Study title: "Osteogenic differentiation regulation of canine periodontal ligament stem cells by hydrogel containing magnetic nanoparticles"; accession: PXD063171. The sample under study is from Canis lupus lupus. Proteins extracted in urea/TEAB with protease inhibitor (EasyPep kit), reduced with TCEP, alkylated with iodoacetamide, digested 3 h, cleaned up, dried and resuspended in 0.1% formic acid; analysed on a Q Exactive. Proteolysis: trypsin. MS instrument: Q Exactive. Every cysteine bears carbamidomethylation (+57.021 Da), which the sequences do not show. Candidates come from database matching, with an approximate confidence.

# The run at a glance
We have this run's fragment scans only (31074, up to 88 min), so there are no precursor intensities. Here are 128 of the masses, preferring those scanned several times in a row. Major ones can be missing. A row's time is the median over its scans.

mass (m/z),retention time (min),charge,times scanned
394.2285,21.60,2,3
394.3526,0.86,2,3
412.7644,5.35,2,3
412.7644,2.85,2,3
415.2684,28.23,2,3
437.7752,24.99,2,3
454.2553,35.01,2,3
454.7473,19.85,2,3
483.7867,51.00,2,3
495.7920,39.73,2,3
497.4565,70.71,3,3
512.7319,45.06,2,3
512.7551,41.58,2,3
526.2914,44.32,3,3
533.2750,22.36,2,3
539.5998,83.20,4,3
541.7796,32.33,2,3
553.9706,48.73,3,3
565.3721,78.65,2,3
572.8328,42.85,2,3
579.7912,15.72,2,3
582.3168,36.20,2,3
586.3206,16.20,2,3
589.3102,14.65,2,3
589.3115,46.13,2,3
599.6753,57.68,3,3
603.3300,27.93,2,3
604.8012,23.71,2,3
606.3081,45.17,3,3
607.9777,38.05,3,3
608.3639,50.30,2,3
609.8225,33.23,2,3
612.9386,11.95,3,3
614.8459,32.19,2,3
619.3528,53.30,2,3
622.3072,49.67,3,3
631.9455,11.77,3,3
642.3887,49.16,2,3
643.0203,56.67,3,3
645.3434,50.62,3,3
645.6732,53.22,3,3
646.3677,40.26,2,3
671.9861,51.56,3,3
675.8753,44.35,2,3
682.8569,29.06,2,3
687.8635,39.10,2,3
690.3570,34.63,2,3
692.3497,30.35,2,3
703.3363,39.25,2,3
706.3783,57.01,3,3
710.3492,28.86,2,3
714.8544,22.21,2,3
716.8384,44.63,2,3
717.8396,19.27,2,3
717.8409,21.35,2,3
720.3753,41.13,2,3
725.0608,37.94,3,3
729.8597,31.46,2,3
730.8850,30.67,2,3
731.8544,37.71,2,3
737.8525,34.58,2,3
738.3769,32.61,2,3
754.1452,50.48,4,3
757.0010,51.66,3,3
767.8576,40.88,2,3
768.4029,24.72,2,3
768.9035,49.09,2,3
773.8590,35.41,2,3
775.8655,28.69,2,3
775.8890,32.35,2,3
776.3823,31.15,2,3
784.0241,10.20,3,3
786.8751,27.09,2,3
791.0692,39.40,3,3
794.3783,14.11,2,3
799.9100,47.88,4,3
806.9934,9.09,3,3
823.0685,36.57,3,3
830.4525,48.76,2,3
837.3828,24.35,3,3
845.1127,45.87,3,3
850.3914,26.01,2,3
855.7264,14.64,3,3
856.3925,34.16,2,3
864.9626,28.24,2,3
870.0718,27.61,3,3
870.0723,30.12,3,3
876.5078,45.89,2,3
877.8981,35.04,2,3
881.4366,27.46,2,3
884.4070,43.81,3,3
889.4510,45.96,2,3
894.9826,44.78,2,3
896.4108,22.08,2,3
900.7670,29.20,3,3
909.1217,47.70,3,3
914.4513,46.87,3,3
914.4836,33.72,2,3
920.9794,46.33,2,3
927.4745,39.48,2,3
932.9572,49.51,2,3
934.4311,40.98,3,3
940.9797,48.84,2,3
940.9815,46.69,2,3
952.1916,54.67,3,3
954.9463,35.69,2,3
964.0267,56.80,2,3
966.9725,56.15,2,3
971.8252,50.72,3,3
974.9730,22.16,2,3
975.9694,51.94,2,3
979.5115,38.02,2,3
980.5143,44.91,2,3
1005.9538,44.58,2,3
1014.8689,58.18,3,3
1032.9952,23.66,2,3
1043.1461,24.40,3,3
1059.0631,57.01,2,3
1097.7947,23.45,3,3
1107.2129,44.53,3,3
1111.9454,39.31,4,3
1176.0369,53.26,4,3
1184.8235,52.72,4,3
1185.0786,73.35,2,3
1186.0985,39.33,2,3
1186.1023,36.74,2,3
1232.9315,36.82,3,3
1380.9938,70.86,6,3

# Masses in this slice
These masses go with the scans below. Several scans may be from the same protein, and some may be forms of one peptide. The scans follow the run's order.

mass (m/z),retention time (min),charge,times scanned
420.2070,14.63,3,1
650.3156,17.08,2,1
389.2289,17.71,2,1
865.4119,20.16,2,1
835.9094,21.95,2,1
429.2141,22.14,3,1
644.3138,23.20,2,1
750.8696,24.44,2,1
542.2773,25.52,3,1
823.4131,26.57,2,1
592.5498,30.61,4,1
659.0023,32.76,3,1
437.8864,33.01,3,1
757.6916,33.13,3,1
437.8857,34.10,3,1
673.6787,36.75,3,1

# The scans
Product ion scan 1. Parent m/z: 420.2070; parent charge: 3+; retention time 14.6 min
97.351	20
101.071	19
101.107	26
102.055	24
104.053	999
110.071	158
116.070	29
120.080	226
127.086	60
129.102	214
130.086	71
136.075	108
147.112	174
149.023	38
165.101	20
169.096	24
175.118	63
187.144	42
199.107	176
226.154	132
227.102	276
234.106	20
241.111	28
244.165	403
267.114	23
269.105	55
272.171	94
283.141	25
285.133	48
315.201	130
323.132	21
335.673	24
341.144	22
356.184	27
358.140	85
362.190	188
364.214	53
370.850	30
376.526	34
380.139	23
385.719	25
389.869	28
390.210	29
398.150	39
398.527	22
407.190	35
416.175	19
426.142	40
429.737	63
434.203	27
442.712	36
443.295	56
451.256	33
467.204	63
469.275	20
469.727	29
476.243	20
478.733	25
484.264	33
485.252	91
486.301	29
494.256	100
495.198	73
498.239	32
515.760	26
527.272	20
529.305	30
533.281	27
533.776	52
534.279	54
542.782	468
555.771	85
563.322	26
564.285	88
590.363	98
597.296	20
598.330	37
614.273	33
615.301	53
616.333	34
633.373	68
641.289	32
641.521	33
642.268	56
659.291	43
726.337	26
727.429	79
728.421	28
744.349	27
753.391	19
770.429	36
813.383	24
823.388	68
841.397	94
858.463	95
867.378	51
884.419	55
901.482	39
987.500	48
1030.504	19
Hits:
* [Carbamyl]-MPEMHFKAPK (85%)
* other (15%)
From: AHNAK nucleoprotein (AHNAK, A0A8C0MJ24)
Peak annotations: Imm-K 101.107, Imm-E 102.055, Imm-M 104.053, Imm-H 110.071, Imm-F 120.080, y1-H2O 129.102, y1-NH3 130.086, y1 147.112, int AP 169.096, int PE-CO 199.107, y2-H2O 226.154, int PE 227.102, int MH-CO 241.111, y2 244.165, int MH 269.105, int HF 285.133, y3 315.201, int PEM 358.140, y9 3+ 362.190, y6 2+ 364.214, int EMH-H2O 380.139, int EMH 398.150, int MHF 416.175, y7 2+ 429.737, y4 443.295, int HFKA 484.264, y8-H2O 2+ 485.252, y8 2+ 494.256, int PEMH 495.198, y9-H2O 2+ 533.776, y9-H2O 2+ isotope 534.279, y9 2+ 542.782, y5 590.363, int PEMHF 642.268, y6 727.429, y7 858.463, y8 987.500

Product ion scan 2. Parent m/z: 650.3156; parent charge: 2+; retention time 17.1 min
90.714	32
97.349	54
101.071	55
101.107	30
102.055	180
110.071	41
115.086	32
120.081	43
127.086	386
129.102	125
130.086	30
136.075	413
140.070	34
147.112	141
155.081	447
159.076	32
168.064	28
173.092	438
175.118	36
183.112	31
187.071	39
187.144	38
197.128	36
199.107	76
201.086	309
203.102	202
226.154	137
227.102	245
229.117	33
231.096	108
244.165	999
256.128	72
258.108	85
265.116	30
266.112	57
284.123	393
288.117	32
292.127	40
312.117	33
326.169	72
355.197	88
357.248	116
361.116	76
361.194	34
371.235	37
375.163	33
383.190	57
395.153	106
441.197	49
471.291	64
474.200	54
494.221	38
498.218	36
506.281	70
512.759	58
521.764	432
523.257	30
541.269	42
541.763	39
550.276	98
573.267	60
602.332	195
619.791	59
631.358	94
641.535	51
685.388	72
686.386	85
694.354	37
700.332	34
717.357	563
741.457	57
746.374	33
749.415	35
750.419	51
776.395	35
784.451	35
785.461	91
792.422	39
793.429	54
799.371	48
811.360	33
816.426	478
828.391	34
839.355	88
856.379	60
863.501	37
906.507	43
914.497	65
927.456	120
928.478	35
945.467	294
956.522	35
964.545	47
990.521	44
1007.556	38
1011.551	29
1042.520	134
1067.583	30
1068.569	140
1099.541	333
Hits:
* AEGPEVDMNLPK (99%)
From: AHNAK nucleoprotein (AHNAK, A0A8C0MJ24)
Peak annotations: Imm-K 101.107, Imm-E 102.055, int GP-CO 127.086, y1-H2O 129.102, y1-NH3 130.086, y1 147.112, int GP 155.081, int EG-CO 159.076, a2 173.092, int EG 187.071, int PE-CO 199.107, b2 201.086, y2-H2O 226.154, int PE 227.102, int EV 229.117, y2 244.165, b3 258.108, int EGP-H2O 266.112, int EGP 284.123, int PEV 326.169, y3 357.248, int DMN 361.116, int GPEV 383.190, int PEVD 441.197, y4 471.291, int DMNL 474.200, y9-H2O 2+ 512.759, y9 2+ 521.764, y10-H2O 2+ 541.269, y10-NH3 2+ 541.763, y10 2+ 550.276, y5 602.332, y6-NH3 700.332, y6 717.357, y7 816.426, y8-H2O 927.456, y8 945.467, y9 1042.520, y10 1099.541

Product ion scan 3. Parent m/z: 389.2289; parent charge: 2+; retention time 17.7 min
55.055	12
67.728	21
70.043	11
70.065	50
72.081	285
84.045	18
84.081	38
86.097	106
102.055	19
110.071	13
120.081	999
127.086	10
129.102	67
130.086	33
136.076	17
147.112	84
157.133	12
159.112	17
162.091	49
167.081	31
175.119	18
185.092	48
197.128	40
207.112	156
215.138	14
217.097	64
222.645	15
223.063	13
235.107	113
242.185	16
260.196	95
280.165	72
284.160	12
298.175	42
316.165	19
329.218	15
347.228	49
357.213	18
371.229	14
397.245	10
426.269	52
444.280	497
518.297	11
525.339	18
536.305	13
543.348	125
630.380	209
Hits:
* FSVPSLK (99%)
From: AHNAK nucleoprotein (AHNAK, A0A8C0MJ24)
Peak annotations: Imm-P 70.065, Imm-V 72.081, Imm-K-NH3 84.081, Imm-L/I 86.097, Imm-F 120.081, y1-H2O 129.102, y1-NH3 130.086, y1 147.112, int PS-H2O 167.081, int PS 185.092, int VP 197.128, a2 207.112, b2-H2O 217.097, y4 2+ 222.645, b2 235.107, y2-H2O 242.185, y2 260.196, int PSL-H2O 280.165, int SVP 284.160, int PSL 298.175, b3-H2O 316.165, y3-H2O 329.218, y3 347.228, int VPSL 397.245, y4-H2O 426.269, y4 444.280, y5-H2O 525.339, y5 543.348, y6 630.380

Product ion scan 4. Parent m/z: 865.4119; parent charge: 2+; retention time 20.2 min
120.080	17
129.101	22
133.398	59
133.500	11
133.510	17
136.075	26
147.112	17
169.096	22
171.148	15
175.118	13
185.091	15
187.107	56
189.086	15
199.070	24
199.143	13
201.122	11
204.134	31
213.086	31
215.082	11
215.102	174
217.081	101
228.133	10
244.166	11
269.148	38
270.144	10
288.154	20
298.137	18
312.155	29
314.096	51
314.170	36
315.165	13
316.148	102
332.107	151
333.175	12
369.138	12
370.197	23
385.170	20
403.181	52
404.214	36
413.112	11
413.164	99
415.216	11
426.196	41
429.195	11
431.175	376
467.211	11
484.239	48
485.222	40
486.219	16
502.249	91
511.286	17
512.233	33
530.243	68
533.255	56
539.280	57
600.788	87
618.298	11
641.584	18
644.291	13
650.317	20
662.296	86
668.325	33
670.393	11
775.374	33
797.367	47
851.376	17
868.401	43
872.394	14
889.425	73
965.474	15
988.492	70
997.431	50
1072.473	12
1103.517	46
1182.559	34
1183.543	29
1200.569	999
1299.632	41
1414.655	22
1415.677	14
Hits:
* VDTDVPDVNIEEAEGK (99%)
From: AHNAK nucleoprotein (AHNAK, A0A8C0MJ24)
Peak annotations: y1-H2O 129.101, y1 147.112, int PD-CO 185.091, a2 187.107, int DT-CO 189.086, int DT-H2O 199.070, y2 204.134, int PD 213.086, b2 215.102, int DT 217.081, int NI 228.133, a3 288.154, b3-H2O 298.137, int DVP 312.155, int DTD-H2O 314.096, y3-H2O 315.165, b3 316.148, int DTD 332.107, y3 333.175, a4 403.181, y4 404.214, b4-H2O 413.164, int PDVN 426.196, b4 431.175, int NIEE 486.219, a5 502.249, b5-H2O 512.233, b5 530.243, y5 533.255, int PDVNI 539.280, y11 2+ 600.788, y6-H2O 644.291, y12 2+ 650.317, y6 662.296, int PDVNIE 668.325, y7 775.374, y8-NH3 872.394, y8 889.425, y9 988.492, y10 1103.517, y11-H2O 1182.559, y11-NH3 1183.543, y11 1200.569, y12 1299.632, y13 1414.655

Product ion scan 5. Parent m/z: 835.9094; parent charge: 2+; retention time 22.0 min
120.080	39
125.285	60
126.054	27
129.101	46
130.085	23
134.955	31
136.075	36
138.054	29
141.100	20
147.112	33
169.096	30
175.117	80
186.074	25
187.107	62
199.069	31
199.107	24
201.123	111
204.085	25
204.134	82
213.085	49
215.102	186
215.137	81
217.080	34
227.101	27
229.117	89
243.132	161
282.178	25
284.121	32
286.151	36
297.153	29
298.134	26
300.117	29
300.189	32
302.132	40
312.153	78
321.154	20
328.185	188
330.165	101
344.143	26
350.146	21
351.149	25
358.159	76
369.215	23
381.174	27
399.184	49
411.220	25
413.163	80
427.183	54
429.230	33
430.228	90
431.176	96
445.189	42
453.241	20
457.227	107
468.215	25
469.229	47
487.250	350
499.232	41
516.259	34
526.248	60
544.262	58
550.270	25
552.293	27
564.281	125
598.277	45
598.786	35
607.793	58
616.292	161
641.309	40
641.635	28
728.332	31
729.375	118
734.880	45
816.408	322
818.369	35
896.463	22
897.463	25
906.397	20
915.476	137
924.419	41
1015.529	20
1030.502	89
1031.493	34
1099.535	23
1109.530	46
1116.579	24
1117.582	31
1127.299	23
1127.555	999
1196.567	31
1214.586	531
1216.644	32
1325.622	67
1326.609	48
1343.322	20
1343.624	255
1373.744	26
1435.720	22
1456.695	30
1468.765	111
Hits:
* VDIESPDVSLEGPEGK (99%)
From: AHNAK nucleoprotein (AHNAK, A0A8C0MJ24)
Peak annotations: y1-H2O 129.101, y1-NH3 130.085, y1 147.112, a2 187.107, int ES-H2O 199.069, int PE-CO 199.107, int SL 201.123, y2 204.134, int PD 213.085, b2 215.102, int IE-CO 215.137, int ES 217.080, int PE 227.101, int DI 229.117, int IE 243.132, int EGP 284.121, int SPD 300.117, a3 300.189, int DVS 302.132, int PDV 312.153, b3 328.185, int IES 330.165, int DIE 358.159, int SPDV 399.184, int EGPE 413.163, a4 429.230, y4 430.228, int DIES 445.189, b4 457.227, y5 487.250, b5-H2O 526.248, b5 544.262, y11 2+ 564.281, y6-H2O 598.277, y12-H2O 2+ 598.786, y12 2+ 607.793, y6 616.292, b6 641.309, y7 729.375, y8 816.408, y9-H2O 897.463, y9 915.476, b9-H2O 924.419, y10 1030.502, y11 1127.555, y12-H2O 1196.567, y12 1214.586, y13-H2O 1325.622, y13-NH3 1326.609, y13 1343.624

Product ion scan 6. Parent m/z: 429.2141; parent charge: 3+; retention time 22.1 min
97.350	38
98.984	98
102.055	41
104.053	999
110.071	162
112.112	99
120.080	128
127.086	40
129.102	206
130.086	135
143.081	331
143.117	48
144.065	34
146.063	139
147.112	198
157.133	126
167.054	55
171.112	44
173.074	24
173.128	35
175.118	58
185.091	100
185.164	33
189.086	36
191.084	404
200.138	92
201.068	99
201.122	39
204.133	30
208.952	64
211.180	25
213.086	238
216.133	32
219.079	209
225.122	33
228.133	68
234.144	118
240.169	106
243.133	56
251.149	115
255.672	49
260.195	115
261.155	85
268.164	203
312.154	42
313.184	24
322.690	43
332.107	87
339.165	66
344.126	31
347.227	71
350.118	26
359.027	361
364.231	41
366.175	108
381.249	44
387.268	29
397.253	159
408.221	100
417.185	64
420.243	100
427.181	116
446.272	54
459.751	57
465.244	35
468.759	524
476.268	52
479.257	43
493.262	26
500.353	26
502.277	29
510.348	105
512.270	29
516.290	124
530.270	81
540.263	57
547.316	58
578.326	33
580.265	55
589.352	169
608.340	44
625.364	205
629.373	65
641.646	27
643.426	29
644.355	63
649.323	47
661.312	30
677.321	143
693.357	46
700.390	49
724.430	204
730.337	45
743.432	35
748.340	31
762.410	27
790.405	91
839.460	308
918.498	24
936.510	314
Hits:
* MSMPDVDLHLK (99%)
From: AHNAK nucleoprotein (AHNAK, A0A8C0MJ24)
Peak annotations: Imm-M 104.053, Imm-H 110.071, y1-H2O 129.102, y1-NH3 130.086, y1 147.112, int PD-CO 185.091, a2 191.084, b2-H2O 201.068, int PD 213.086, b2 219.079, int LH 251.149, y4 2+ 255.672, y2 260.195, int PDV 312.154, y5 2+ 313.184, b3-H2O 332.107, int MPD 344.126, b3 350.118, int LHL 364.231, int DLH 366.175, y3 397.253, int PDVD 427.181, y8-H2O 2+ 459.751, int VDLH 465.244, y8 2+ 468.759, int DLHL 479.257, int PDVDL 540.263, y5-NH3 608.340, y5 625.364, int PDVDLH 677.321, y6 724.430, y7 839.460, y8-H2O 918.498, y8 936.510

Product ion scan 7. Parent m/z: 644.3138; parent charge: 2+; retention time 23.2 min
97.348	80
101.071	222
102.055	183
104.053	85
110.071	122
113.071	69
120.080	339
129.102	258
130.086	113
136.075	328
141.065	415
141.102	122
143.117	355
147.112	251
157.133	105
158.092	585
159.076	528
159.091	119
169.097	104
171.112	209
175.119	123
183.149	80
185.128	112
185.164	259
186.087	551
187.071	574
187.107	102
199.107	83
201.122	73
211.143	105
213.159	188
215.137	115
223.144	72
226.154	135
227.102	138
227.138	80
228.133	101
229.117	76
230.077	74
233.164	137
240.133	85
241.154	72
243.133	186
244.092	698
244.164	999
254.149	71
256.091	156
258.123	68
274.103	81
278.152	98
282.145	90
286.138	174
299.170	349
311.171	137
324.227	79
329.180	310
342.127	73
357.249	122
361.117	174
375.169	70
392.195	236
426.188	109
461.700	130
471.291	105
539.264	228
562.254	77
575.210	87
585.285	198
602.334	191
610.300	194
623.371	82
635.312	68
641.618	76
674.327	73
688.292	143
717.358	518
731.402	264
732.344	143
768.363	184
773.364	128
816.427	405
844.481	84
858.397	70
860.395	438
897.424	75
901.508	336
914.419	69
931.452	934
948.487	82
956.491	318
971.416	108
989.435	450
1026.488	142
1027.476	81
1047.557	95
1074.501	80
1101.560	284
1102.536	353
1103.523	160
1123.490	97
Hits:
* GEGLDVDMNLPK (99%)
From: AHNAK nucleoprotein (AHNAK, A0A8C0MJ24)
Peak annotations: Imm-E 102.055, Imm-M 104.053, y1-H2O 129.102, y1-NH3 130.086, y1 147.112, a2 159.076, b2 187.071, y2-H2O 226.154, y2-NH3 227.138, b3 244.092, y2 244.164, int GLD 286.138, y3 357.249, int DMN 361.117, y4 471.291, y5 602.334, parent-H2O 2+ 635.312, y6 717.358, y7 816.427, y8-NH3 914.419, y8 931.452, y10 1101.560

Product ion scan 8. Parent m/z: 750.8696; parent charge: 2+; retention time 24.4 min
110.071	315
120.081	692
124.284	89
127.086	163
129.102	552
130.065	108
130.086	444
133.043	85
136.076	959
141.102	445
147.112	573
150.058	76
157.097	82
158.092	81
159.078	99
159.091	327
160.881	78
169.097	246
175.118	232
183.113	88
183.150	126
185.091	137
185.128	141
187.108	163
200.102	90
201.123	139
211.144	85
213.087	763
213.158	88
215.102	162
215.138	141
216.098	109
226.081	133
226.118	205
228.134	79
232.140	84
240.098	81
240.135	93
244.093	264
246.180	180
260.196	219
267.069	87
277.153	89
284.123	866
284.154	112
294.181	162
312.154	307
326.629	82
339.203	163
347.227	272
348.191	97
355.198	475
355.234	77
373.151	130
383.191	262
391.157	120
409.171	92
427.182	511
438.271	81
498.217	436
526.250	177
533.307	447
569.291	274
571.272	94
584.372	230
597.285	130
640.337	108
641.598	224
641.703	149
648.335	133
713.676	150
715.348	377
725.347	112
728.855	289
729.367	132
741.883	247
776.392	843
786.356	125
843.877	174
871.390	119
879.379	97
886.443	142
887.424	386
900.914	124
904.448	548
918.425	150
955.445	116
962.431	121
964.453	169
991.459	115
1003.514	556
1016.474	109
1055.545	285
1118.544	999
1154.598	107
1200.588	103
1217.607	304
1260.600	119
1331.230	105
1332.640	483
Hits:
* APDVDVQGADWSLK (99%)
From: AHNAK nucleoprotein (AHNAK, A0A8C0MJ24)
Peak annotations: y1-H2O 129.102, y1-NH3 130.086, a2 141.102, y1 147.112, Imm-W 159.091, b2 169.097, int SL-H2O 183.113, int PD-CO 185.091, int DV-CO 187.108, int SL 201.123, int PD 213.087, int DV 215.102, int VQ 228.134, int GAD 244.093, y2 260.196, b3 284.123, int PDV 312.154, y3 347.227, a4 355.198, int ADW 373.151, b4 383.191, int PDVD 427.182, b5 498.217, int PDVDV 526.250, y4 533.307, a6 569.291, b6 597.285, y5 648.335, y13 2+ 715.348, b7 725.347, y7 776.392, y8-H2O 886.443, y8-NH3 887.424, y8 904.448, y9 1003.514, y10 1118.544, y11-NH3 1200.588, y11 1217.607, y12 1332.640

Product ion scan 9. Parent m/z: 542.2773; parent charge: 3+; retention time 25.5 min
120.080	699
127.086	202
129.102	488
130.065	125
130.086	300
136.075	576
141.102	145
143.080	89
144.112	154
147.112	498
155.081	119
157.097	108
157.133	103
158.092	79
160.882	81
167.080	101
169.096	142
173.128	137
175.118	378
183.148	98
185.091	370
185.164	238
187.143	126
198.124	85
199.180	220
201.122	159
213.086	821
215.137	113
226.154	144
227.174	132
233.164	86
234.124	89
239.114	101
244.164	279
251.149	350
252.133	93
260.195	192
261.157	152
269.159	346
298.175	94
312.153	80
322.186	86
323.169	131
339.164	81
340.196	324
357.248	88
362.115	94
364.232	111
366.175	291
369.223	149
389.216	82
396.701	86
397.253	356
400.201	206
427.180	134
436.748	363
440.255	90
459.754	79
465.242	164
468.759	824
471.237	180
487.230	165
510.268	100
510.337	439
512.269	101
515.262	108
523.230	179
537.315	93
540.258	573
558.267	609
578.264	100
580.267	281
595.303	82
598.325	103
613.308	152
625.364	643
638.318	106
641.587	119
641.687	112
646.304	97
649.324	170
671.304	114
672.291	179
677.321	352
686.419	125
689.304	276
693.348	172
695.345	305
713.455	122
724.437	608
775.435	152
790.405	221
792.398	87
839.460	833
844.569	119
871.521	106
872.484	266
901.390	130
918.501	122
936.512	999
Relative to scan 6, this peptide measures about 339.19 Da heavier. Recurring here: that scan's y1, y2, y3, y5, y6, y7, y8 and y8 2+. Moved by the same mass: scan 6's b2 to 558.267 (b5 here), b3 to 689.304 (b6 here).
Hits:
* [Carbamyl]-APKMSMPDVDLHLK (85%)
* other (15%)
From: AHNAK nucleoprotein (AHNAK, A0A8C0MJ24)
Peak annotations: y1-H2O 129.102, y1-NH3 130.086, y1 147.112, y2 260.195, int PDV 312.153, b3-H2O 322.186, b3-NH3 323.169, b3 340.196, int LHL 364.232, int DLH 366.175, y3 397.253, int PDVD 427.180, y8-H2O 2+ 459.754, int VDLH 465.242, y8 2+ 468.759, b4 471.237, y4 510.337, b5-H2O 540.258, b5 558.267, y5 625.364, b6-H2O 671.304, int PDVDLH 677.321, b6 689.304, y6 724.437, y7 839.460, b8 901.390, y8-H2O 918.501, y8 936.512

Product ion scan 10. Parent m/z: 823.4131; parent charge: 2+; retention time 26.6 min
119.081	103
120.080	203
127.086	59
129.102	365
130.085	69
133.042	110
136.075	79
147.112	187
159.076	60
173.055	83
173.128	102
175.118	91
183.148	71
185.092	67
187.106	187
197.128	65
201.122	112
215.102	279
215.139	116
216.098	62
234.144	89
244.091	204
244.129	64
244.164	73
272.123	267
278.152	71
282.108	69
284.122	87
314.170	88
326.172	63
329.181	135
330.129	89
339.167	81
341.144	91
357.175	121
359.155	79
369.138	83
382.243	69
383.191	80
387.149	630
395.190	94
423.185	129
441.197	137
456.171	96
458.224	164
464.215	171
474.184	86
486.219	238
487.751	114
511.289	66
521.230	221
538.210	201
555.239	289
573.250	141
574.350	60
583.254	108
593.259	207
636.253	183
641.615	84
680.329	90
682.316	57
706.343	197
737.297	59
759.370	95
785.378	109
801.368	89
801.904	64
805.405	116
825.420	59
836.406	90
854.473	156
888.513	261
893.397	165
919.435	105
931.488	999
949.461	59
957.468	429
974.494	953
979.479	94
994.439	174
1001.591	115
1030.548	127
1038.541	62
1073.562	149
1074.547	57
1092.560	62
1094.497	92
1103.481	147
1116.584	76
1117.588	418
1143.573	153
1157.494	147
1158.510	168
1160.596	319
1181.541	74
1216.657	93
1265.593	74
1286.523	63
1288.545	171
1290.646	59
Hits:
* GDVDVSVPK[Carbamyl]IEGEMK (90%)
From: AHNAK nucleoprotein (AHNAK, A0A8C0MJ24)
Peak annotations: y1-H2O 129.102, y1-NH3 130.085, y1 147.112, b2 173.055, a3 244.129, b3 272.123, y2 278.152, int VDV 314.170, int DVD 330.129, a4 359.155, b4-H2O 369.138, int PK[Carbamyl]I 382.243, b4 387.149, a5 458.224, y4 464.215, b5 486.219, y8 2+ 487.751, int PK[Carbamyl]IE 511.289, b6-H2O 555.239, b6 573.250, y5 593.259, y6 706.343, y8-NH3 957.468, y8 974.494, y9 1073.562, y10-NH3 1143.573, y10 1160.596

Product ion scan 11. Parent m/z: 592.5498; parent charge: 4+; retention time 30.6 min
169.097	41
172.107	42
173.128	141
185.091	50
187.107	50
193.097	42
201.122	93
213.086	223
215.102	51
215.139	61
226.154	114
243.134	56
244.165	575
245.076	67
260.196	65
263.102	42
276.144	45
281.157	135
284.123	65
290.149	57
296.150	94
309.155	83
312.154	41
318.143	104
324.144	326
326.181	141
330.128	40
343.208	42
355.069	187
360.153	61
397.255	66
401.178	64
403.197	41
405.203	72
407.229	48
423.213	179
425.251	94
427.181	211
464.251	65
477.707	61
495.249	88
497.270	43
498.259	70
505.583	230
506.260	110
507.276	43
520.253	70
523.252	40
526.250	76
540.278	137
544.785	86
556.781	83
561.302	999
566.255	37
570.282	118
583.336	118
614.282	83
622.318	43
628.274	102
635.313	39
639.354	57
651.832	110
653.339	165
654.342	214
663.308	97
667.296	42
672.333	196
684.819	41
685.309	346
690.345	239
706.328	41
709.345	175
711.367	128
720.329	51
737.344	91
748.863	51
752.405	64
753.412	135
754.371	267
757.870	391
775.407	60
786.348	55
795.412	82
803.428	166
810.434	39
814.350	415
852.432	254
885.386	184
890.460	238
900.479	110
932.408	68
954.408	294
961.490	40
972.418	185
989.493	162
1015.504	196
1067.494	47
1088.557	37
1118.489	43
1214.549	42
Hits:
* [Carbamyl]-GPKVDVDVPDVDVHGPDWHLK (50%)
* GPK[Carbamyl]VDVDVPDVDVHGPDWHLK (35%)
Positional isomers that this scan does not fully resolve.
From: AHNAK nucleoprotein (AHNAK, A0A8C0MJ24)
Peak annotations (first sequence): y2 260.196, b3-NH3 309.155, int DVP 312.154, b3 326.181, int DVD 330.128, y3 397.255, b4 425.251, int DVPD 427.181, y8 2+ 495.249, y13 3+ 505.583, b5-NH3 523.252, int PDVDV 526.250, b5 540.278, y9 2+ 544.785, y4 583.336, b6-NH3 622.318, y11 2+ 651.832, int PKVDVD 654.342, int PDVDVH 663.308, y12 2+ 709.345, b7-NH3 737.344, y13-H2O 2+ 748.863, b7 754.371, y13 2+ 757.870, y6 795.412, y7 852.432, y8 989.493, y9 1088.557

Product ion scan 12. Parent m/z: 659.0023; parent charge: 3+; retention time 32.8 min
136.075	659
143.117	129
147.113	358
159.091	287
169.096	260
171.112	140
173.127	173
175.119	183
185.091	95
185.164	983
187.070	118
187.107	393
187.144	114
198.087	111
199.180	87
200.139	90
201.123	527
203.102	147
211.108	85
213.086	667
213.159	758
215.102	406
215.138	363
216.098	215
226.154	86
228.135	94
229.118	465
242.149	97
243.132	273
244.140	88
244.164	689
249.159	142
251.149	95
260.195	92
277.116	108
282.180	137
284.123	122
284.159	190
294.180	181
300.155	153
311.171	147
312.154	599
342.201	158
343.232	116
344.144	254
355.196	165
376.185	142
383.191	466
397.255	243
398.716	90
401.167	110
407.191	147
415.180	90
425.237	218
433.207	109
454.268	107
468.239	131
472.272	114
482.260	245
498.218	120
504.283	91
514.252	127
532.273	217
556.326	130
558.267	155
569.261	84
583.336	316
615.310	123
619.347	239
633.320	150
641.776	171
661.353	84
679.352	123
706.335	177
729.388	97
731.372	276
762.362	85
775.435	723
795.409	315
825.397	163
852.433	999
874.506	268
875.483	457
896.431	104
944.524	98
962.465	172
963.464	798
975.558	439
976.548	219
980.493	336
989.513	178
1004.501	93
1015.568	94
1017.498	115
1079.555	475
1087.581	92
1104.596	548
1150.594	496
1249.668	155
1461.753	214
Hits:
* VDIDAPDVAVQGPDWHLK (99%)
From: AHNAK nucleoprotein (AHNAK, A0A8C0MJ24)
Peak annotations: y1 147.113, Imm-W 159.091, a2 187.107, b2 215.102, y2 260.195, int DAP 284.123, int IDA 300.155, int PDV 312.154, int DID 344.144, int APDV 383.191, y3 397.255, int DIDA 415.180, int PDVAV 482.260, b5 514.252, y4 583.336, y13 2+ 731.372, y6 795.409, b8 825.397, y7 852.433, b9 896.431, y8-H2O 962.465, y8-NH3 963.464, y8 980.493, y9 1079.555, y10 1150.594, y11 1249.668, y13 1461.753

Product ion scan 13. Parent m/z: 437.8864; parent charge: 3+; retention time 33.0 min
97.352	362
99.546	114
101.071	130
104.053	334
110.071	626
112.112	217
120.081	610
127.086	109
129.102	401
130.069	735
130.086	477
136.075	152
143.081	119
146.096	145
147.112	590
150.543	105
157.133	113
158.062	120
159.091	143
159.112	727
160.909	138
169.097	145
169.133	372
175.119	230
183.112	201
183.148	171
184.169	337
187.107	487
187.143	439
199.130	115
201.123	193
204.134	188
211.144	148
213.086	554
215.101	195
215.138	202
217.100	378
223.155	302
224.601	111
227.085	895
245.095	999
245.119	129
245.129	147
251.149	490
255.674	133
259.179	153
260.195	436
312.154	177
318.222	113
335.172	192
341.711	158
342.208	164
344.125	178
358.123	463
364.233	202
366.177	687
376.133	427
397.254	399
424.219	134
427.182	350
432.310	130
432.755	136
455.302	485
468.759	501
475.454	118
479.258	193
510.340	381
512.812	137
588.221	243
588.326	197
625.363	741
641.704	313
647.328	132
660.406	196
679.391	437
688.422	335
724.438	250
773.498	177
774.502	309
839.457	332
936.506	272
Relative to scan 6, this peptide measures about 26.02 Da heavier. The peaks in common include scan 6's y2, y3, y4 2+, y5, y6, y7, y8 and y8 2+. Moved by the same mass: scan 6's b2 to 245.095, b3 to 376.133.
Hits:
* [Delta:H(2)C(2)]-MSMPDVDLHLK (85%)
* other (15%)
From: AHNAK nucleoprotein (AHNAK, A0A8C0MJ24)
Peak annotations: Imm-M 104.053, Imm-H 110.071, y1-H2O 129.102, a1 130.069, y1-NH3 130.086, y1 147.112, b1 158.062, int DV-CO 187.107, y3 2+ 199.130, int PD 213.086, int DV 215.101, a2 217.100, int LH-CO 223.155, b2-H2O 227.085, b2 245.095, int LH 251.149, y4 2+ 255.674, y2 260.195, int PDV 312.154, int MPD 344.125, b3-H2O 358.123, int LHL 364.233, int DLH 366.177, b3 376.133, y3 397.254, int PDVD 427.182, y8 2+ 468.759, int DLHL 479.258, y4 510.340, b5 588.221, y5 625.363, y6 724.438, y7 839.457, y8 936.506

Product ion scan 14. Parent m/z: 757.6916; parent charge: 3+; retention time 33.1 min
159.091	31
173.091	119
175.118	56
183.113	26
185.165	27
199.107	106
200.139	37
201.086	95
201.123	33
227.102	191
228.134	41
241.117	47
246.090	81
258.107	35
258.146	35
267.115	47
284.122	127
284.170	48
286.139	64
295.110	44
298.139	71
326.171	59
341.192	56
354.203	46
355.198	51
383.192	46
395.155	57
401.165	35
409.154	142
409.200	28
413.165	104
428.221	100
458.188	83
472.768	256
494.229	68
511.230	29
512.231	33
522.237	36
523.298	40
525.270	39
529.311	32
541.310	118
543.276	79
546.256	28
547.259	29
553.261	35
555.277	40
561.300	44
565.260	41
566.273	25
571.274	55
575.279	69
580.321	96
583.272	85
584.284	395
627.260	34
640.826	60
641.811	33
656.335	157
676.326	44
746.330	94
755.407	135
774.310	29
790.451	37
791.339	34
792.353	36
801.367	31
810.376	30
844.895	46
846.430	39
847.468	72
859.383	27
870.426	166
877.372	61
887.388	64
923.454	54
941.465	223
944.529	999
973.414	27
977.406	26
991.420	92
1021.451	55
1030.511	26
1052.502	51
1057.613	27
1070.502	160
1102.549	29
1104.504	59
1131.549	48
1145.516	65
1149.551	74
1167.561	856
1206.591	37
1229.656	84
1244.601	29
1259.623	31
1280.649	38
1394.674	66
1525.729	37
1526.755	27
Hits:
* AEGPEVYMNLPEADVDISGHK (99%)
From: AHNAK nucleoprotein (AHNAK, A0A8C0MJ24)
Peak annotations: a2 173.091, int IS-H2O 183.113, int PE-CO 199.107, int NL-CO 200.139, b2 201.086, int IS 201.123, int PE 227.102, int NL 228.134, int MN 246.090, b3 258.107, int ISG 258.146, int YM-CO 267.115, int EGP 284.122, y2 284.170, int ADV 286.139, int YM 295.110, int PEA 298.139, int PEV 326.171, y3 341.192, int GPEV 383.192, int ADVD 401.165, int YMN 409.154, int EGPE 413.165, y4 428.221, int PEADV 512.231, int YMNL 522.237, y5-H2O 523.298, y5 541.310, a6 555.277, b6-H2O 565.260, y11-H2O 2+ 575.279, b6 583.272, y11 2+ 584.284, int PEADVD 627.260, y12 2+ 640.826, y6 656.335, b7 746.330, y7 755.407, y15 2+ 844.895, y8 870.426, b8 877.372, y9-H2O 923.454, y9 941.465, b9-H2O 973.414, b9 991.420, y10-H2O 1052.502, y10 1070.502, b10 1104.504, y11-H2O 1149.551, y11 1167.561, y12 1280.649, y13 1394.674, y14 1525.729

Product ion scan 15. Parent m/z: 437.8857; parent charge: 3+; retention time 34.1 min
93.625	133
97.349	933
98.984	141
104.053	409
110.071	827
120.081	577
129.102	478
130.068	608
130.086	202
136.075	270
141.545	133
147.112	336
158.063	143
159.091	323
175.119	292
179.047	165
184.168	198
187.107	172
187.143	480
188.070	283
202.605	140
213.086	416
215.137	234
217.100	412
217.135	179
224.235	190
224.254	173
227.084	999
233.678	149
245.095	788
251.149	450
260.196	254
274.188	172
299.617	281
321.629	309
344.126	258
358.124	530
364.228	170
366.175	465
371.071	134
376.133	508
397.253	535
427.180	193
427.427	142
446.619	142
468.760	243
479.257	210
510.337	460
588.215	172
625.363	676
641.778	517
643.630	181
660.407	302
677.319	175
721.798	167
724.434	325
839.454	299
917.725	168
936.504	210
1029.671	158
The same precursor as scan 13. Shared peaks include scan 13's y2, y3, y4, y5, y6, y7, y8 and y8 2+.
Hits:
* [Delta:H(2)C(2)]-MSMPDVDLHLK (85%)
* other (15%)
From: AHNAK nucleoprotein (AHNAK, A0A8C0MJ24)
Peak annotations: Imm-M 104.053, Imm-H 110.071, y1-H2O 129.102, a1 130.068, y1-NH3 130.086, y1 147.112, b1 158.063, int PD 213.086, a2 217.100, b2-H2O 227.084, b2 245.095, int LH 251.149, y2 260.196, int MPD 344.126, b3-H2O 358.124, int DLH 366.175, b3 376.133, y3 397.253, int PDVD 427.180, y8 2+ 468.760, int DLHL 479.257, y4 510.337, b5 588.215, y5 625.363, int PDVDLH 677.319, y6 724.434, y7 839.454, y8 936.504

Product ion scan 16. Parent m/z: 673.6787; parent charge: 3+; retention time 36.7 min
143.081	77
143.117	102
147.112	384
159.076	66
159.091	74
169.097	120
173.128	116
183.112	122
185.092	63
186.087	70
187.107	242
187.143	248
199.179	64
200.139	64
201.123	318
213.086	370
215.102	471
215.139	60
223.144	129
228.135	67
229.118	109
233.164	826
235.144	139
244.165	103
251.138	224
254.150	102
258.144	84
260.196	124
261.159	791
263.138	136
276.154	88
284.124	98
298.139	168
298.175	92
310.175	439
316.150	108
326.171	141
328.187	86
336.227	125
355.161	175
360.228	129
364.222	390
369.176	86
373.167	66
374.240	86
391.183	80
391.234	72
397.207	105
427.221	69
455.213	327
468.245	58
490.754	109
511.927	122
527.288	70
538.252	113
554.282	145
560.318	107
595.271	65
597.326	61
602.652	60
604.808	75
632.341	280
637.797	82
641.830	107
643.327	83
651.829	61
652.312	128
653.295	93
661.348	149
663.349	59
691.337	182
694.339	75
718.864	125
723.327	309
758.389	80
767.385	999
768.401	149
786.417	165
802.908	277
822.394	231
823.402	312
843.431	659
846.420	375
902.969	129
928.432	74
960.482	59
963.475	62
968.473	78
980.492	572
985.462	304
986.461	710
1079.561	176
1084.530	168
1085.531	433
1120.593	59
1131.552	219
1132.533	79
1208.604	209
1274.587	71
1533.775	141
Hits:
* VDISAPDIEVHGPEWNLK (99%)
From: AHNAK nucleoprotein (AHNAK, A0A8C0MJ24)
Peak annotations: y1 147.112, Imm-W 159.091, a2 187.107, b2 215.102, y2 260.196, int APD 284.124, int DIS-H2O 298.139, b3-H2O 310.175, int DIS 316.150, int PDI 326.171, b3 328.187, y3 374.240, b4-H2O 397.207, int PDIE 455.213, b5-H2O 468.245, y8 2+ 490.754, int PDIEV 554.282, y4 560.318, y10 2+ 604.808, y11 2+ 661.348, int PDIEVH 691.337, y12 2+ 718.864, y13-H2O 2+ 758.389, y13 2+ 767.385, y6-H2O 768.401, y6 786.417, y14 2+ 802.908, b15 2+ 823.402, y7 843.431, y15 2+ 846.420, y16 2+ 902.969, b17-NH3 2+ 928.432, y17 2+ 960.482, y8-NH3 963.475, y8 980.492, y9 1079.561, y10 1208.604, y13 1533.775
Another precursor seems to contribute: FLVYVANFDEK (2+, m/z 672.85): b2 261.159, y2 276.154, b3 360.228, y3 391.183, y4 538.252, y6 723.327, y7 822.394, y8 985.462, y9 1084.530

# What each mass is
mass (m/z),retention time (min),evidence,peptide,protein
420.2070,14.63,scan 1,[Carbamyl]-MPEMHFKAPK,AHNAK
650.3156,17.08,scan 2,AEGPEVDMNLPK,AHNAK
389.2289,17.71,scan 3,FSVPSLK,AHNAK
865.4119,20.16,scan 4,VDTDVPDVNIEEAEGK,AHNAK
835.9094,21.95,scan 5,VDIESPDVSLEGPEGK,AHNAK
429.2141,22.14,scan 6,MSMPDVDLHLK,AHNAK
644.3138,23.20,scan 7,GEGLDVDMNLPK,AHNAK
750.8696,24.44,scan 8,APDVDVQGADWSLK,AHNAK
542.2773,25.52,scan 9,[Carbamyl]-APKMSMPDVDLHLK,AHNAK
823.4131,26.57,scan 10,GDVDVSVPK[Carbamyl]IEGEMK,AHNAK
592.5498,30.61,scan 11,[Carbamyl]-GPKVDVDVPDVDVHGPDWHLK (site uncertain),AHNAK
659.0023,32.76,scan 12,VDIDAPDVAVQGPDWHLK,AHNAK
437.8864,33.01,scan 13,[Delta:H(2)C(2)]-MSMPDVDLHLK,AHNAK
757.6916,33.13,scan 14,AEGPEVYMNLPEADVDISGHK,AHNAK
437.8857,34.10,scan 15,[Delta:H(2)C(2)]-MSMPDVDLHLK,AHNAK
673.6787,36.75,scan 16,VDISAPDIEVHGPEWNLK,AHNAK

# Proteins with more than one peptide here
- Scans 1, 2, 3, 4, 5, 6, 7, 8, 9, 10, 11, 12, 13, 14, 15 and 16: 14 peptides of AHNAK nucleoprotein (AHNAK, A0A8C0MJ24). These scans cover residues 763-783, 858-875, 891-902, 912-927, 979-996, 1056-1065, 1104-1117, 1126-1144, 1154-1169, 1184-1197, 1203-1217 and 1225-1245 of its 6134 residues.